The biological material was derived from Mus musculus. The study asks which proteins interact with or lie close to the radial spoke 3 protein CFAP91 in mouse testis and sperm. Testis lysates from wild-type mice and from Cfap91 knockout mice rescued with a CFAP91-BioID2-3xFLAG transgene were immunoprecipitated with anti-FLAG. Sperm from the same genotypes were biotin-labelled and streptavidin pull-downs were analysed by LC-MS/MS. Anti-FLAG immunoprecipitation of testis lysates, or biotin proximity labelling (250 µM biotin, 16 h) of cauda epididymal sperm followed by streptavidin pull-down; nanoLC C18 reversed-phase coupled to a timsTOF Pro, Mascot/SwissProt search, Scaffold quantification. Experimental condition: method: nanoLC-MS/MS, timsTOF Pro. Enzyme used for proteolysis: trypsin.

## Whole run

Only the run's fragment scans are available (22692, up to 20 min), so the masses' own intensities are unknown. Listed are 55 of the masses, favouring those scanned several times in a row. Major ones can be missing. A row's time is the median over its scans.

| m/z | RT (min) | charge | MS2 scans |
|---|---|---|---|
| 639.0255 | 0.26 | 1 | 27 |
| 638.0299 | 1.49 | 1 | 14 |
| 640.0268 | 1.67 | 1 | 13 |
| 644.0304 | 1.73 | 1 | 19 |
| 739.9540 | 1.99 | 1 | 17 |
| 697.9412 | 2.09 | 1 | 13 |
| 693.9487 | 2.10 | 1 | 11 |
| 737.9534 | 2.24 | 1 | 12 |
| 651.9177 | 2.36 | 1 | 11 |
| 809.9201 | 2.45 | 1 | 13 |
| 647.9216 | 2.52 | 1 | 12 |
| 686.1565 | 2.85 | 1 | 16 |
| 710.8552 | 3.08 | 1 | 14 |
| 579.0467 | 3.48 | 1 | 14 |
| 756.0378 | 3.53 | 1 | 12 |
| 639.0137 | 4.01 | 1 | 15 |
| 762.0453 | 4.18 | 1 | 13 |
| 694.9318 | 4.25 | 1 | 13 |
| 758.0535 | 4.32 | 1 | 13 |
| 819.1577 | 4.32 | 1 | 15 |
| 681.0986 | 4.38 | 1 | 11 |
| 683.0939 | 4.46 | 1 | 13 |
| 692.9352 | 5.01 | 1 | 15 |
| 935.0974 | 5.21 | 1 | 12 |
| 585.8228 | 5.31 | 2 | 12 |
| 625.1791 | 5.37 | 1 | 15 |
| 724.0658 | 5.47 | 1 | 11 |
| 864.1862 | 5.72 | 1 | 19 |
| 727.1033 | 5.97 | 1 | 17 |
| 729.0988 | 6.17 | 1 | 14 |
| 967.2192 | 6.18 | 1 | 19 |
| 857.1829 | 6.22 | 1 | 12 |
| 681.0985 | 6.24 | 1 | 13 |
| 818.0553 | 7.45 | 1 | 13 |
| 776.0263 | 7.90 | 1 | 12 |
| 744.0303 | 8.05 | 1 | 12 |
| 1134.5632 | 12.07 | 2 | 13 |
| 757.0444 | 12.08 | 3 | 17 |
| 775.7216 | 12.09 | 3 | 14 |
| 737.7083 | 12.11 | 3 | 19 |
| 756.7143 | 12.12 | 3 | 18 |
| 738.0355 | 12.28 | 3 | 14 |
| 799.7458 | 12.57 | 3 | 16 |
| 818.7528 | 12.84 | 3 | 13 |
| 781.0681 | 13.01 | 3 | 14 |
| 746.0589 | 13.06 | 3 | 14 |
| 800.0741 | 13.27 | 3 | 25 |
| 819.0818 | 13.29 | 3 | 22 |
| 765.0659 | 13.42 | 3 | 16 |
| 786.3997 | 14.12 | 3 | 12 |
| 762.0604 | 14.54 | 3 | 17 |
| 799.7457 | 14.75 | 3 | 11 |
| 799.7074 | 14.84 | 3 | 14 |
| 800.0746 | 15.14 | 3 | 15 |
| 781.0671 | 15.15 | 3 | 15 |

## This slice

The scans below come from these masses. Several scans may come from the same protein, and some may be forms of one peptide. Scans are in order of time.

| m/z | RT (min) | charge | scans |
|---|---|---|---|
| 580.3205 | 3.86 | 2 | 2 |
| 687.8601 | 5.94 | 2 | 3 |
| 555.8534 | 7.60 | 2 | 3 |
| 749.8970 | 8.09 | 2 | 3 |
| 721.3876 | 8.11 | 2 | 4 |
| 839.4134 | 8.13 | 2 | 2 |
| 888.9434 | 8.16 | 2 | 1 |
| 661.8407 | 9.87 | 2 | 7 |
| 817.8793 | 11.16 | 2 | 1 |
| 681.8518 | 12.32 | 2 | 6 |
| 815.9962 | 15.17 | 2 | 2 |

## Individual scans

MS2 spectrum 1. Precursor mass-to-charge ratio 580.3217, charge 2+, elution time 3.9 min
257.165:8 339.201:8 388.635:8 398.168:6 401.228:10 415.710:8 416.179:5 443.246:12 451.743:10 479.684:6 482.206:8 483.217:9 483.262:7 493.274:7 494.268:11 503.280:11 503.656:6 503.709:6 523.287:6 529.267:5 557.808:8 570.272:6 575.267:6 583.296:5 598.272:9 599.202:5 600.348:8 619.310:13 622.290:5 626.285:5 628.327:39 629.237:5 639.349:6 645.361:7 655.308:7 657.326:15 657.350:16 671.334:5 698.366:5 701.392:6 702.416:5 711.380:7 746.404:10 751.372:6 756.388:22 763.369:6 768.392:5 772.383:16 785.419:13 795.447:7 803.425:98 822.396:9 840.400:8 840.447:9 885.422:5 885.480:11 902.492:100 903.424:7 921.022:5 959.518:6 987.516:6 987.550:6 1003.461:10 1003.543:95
Interpreted peaks: 339.201 (b3-18), 416.179 (internal GKDD), 493.274 (y9-18^2+), 503.280 (y4), 639.349 (b6-18), 657.350 (b6), 746.404 (y6), 772.383 (b7), 785.419 (y7-18), 803.425 (y7), 885.480 (b8), 902.492 (y8), 1003.543 (y9)
Assignment: [Carbamidomethyl]-VTVGKDDIQK - 80% or anything else - 20%
Protein: Myosin-11 (Myh11, O08638), if the peptide is right

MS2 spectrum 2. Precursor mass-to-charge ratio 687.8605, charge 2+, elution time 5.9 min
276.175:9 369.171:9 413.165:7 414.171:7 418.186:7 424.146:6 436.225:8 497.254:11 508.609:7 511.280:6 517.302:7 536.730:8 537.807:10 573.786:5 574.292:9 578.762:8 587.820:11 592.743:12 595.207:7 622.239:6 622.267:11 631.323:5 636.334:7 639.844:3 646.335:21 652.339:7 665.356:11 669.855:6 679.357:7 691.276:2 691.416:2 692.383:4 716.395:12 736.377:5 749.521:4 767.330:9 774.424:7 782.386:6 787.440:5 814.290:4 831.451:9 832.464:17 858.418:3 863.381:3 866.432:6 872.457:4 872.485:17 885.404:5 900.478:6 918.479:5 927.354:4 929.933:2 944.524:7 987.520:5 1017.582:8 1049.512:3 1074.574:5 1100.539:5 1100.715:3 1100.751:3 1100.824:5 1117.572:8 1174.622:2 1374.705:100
Interpreted peaks: 413.165 (b4-18), 517.302 (y4), 587.820 (y9^2+), 646.335 (y5), 652.339 (y10^2+), 679.357 (precursor-17^2+), 831.451 (y6), 858.418 (b7), 944.524 (y7), 1100.539 (b9), 1174.622 (y9), 1374.705 (precursor)
Assignment: AETELK[Carbamidomethyl]ELEQK - 70% or anything else - 30%
Protein: Myosin-11 (Myh11, O08638), if the peptide is right

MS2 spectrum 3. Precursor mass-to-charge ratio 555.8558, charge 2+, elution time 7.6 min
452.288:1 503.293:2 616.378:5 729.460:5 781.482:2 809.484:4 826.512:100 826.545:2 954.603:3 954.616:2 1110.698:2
Interpreted peaks: 452.288 (internal PLLQ), 503.293 (y4), 616.378 (y5), 729.460 (y6), 809.484 (y7-17), 826.512 (y7), 954.603 (y8), 1110.698 (precursor)
Assignment: [Carbamidomethyl]-VKPLLQVTR - 90%
Protein: Myosin-11 (Myh11, O08638) (or a close relative)

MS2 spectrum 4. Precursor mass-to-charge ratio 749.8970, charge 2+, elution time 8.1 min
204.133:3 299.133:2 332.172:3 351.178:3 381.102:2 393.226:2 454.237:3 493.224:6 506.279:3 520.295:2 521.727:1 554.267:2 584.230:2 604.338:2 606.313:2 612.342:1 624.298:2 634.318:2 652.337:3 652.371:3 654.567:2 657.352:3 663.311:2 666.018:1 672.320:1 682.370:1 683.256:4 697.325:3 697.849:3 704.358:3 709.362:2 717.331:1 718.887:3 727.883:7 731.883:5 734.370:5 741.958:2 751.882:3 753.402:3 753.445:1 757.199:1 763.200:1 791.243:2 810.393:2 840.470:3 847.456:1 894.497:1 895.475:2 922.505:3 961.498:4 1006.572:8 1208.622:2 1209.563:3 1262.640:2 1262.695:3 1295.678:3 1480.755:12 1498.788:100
Interpreted peaks: none
Assignment: none found

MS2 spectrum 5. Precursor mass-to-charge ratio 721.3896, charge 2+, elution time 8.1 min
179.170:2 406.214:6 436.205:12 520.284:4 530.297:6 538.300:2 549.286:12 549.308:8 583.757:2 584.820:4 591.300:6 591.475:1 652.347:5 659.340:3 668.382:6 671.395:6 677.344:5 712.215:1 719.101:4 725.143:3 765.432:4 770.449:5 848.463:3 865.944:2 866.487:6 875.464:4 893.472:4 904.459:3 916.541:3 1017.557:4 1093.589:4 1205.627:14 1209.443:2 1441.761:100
Interpreted peaks: 436.205 (y4), 520.284 (b5-18), 538.300 (b5), 549.286 (y5), 652.347 (b6), 659.340 (y6-18), 677.344 (y6), 765.432 (b7), 875.464 (b8-18), 893.472 (b8), 904.459 (y8), 1017.557 (y9), 1093.589 (b10), 1205.627 (y11), 1441.761 (precursor)
Assignment: HVSTLNIQLSDSK - 99%
Protein: Myosin-11 (Myh11, O08638)

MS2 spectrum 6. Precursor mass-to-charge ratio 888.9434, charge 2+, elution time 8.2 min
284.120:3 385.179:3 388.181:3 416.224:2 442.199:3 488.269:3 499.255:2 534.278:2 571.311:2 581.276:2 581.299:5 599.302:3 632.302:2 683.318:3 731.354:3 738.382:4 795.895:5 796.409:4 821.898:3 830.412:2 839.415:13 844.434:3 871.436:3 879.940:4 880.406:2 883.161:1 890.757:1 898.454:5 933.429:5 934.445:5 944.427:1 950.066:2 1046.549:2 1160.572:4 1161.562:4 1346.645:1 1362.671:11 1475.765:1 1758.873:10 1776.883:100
Interpreted peaks: 284.120 (b3-18), 599.302 (b6-18), 731.354 (b7), 738.382 (y13^2+), 795.895 (y14^2+), 830.412 (y15-18^2+), 839.415 (y15^2+), 844.434 (b8), 879.940 (precursor-18^2+), 898.454 (b9-17), 1046.549 (y9), 1160.572 (y10), 1362.671 (y12), 1475.765 (y13), 1776.883 (precursor)
Assignment: VSDLTTNLAEEEEKAK - 90%
Protein: Myosin-11 (Myh11, O08638)

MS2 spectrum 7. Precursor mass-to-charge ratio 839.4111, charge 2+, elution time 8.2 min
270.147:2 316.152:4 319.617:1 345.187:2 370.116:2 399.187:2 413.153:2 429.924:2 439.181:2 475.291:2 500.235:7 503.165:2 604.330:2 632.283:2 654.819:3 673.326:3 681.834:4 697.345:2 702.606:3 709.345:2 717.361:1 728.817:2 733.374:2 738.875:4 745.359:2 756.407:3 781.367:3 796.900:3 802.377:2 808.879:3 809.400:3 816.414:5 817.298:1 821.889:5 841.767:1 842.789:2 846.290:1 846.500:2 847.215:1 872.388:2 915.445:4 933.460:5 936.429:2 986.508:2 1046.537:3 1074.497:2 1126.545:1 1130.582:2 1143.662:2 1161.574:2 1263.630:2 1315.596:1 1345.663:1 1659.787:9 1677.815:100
Against scan 6, this peptide measures about 99.06 Da lighter. The peaks in common include that scan's y9. Moved by the same mass: scan 6's b7 to 632.283 (b6 here), b8 to 745.359 (b7 here).
Interpreted peaks: 316.152 (b3), 399.187 (b4-18), 475.291 (y4), 500.235 (b5-18), 604.330 (y5), 632.283 (b6), 673.326 (y12-17^2+), 681.834 (y12^2+), 733.374 (y6), 745.359 (b7), 816.414 (b8), 915.445 (y8-18), 933.460 (y8), 1046.537 (y9), 1074.497 (b10), 1345.663 (y12-17), 1677.815 (precursor)
Assignment: SDLTTNLAEEEEKAK - 99%
Protein: Myosin-11 (Myh11, O08638)

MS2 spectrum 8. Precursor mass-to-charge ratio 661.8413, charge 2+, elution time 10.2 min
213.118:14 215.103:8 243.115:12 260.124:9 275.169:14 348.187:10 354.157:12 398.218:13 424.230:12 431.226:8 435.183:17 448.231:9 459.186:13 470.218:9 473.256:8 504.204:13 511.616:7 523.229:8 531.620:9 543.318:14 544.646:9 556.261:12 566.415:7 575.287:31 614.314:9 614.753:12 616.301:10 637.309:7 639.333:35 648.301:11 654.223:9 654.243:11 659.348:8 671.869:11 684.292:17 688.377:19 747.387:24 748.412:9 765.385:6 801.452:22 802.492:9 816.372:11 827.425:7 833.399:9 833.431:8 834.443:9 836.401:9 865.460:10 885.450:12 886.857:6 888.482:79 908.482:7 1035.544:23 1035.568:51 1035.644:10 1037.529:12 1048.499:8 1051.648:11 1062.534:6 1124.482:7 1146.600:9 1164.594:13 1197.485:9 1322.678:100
Interpreted peaks: 260.124 (a2), 275.169 (y3), 348.187 (internal FSI), 435.183 (b3), 504.204 (b4-18), 575.287 (y5), 688.377 (y6), 801.452 (y7), 888.482 (y8), 1035.544 (y9), 1048.499 (b8), 1164.594 (y10)
Assignment: [Carbamidomethyl]-TEFSIIHYAGK - 90%
Protein: Myosin-11 (Myh11, O08638)

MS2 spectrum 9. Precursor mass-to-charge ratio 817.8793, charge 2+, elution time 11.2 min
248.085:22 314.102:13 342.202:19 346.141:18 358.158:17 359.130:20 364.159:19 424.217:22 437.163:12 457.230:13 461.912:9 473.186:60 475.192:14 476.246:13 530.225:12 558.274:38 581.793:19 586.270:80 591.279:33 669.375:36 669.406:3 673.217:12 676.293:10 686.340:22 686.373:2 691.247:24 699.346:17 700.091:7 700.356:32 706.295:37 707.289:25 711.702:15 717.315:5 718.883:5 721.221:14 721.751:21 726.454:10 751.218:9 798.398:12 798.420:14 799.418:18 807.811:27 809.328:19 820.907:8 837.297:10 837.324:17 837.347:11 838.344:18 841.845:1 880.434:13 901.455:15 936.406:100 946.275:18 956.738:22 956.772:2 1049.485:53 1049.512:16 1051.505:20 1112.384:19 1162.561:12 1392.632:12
Interpreted peaks: 342.202 (internal DIL), 346.141 (internal VMD), 358.158 (b3), 457.230 (internal DDIL), 473.186 (b4), 476.246 (y4), 558.274 (a5), 581.793 (y10^2+), 586.270 (b5), 591.279 (y5), 699.346 (b6), 706.295 (y6), 798.420 (b7), 837.347 (y7), 936.406 (y8), 1049.485 (y9), 1162.561 (y10), 1392.632 (y12)
Assignment: LEDDILVMDDQNSK - 99%
Protein: Myosin-11 (Myh11, O08638)

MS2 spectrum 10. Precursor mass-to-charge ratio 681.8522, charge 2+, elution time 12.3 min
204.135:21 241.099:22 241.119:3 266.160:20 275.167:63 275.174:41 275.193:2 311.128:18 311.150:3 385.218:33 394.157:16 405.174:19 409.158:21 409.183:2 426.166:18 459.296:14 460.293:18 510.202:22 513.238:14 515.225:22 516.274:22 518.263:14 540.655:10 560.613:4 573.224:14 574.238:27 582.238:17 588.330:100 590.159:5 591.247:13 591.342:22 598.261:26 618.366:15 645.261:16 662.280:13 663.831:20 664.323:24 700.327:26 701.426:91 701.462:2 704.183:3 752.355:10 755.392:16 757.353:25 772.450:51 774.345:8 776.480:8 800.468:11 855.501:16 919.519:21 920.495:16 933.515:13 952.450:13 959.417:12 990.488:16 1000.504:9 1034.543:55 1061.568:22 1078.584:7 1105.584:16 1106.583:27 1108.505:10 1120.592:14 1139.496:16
Interpreted peaks: none
Assignment: unknown

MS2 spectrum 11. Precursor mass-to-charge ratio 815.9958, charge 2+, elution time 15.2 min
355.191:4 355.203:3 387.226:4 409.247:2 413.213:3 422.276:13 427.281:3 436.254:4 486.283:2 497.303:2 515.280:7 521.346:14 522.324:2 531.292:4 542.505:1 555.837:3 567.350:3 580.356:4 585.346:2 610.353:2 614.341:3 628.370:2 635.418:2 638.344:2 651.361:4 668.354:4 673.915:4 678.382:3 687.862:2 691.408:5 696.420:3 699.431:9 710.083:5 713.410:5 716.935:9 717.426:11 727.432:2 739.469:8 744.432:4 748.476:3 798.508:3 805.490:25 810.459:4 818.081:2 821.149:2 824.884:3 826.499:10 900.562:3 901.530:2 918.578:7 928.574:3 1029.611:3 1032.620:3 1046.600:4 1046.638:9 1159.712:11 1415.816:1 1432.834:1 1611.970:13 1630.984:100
Interpreted peaks: 355.203 (b4-18), 413.213 (internal QLGN), 422.276 (y3), 521.346 (y4), 567.350 (b6-18), 580.356 (y10^2+), 713.410 (b7), 716.935 (y13^2+), 748.476 (y6), 798.508 (a8), 805.490 (y7), 826.499 (b8), 918.578 (y8), 1029.611 (y9-17), 1046.638 (y9), 1159.712 (y10), 1415.816 (y13-17), 1432.834 (y13), 1630.984 (precursor)
Assignment: VVSSVLQLGNIVFKK - 99%
Protein: Myosin-11 (Myh11, O08638)

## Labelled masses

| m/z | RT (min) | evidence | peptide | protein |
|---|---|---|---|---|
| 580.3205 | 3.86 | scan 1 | [Carbamidomethyl]-VTVGKDDIQK (uncertain) | Myh11, if the peptide is right |
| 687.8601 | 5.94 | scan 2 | AETELK[Carbamidomethyl]ELEQK (uncertain) | Myh11, if the peptide is right |
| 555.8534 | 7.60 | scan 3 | [Carbamidomethyl]-VKPLLQVTR | Myh11 (or a close relative) |
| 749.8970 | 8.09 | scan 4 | unlabelled | - |
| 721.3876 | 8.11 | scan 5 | HVSTLNIQLSDSK | Myh11 |
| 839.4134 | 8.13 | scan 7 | SDLTTNLAEEEEKAK | Myh11 |
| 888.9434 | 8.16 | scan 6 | VSDLTTNLAEEEEKAK | Myh11 |
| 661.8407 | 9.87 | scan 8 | [Carbamidomethyl]-TEFSIIHYAGK | Myh11 |
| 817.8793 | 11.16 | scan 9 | LEDDILVMDDQNSK | Myh11 |
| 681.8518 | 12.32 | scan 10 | unlabelled | - |
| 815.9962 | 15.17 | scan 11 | VVSSVLQLGNIVFKK | Myh11 |

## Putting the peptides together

- Scans 3, 5, 6, 7, 8, 9 and 11: 7 peptides of Myosin-11 (Myh11, O08638). These scans cover residues 349-363, 573-583, 841-849, 983-996, 1008-1023 and 1365-1377 of its 1972 residues. 1 of the peptides could also come from a close relative. Scans 1 and 2 may belong here too.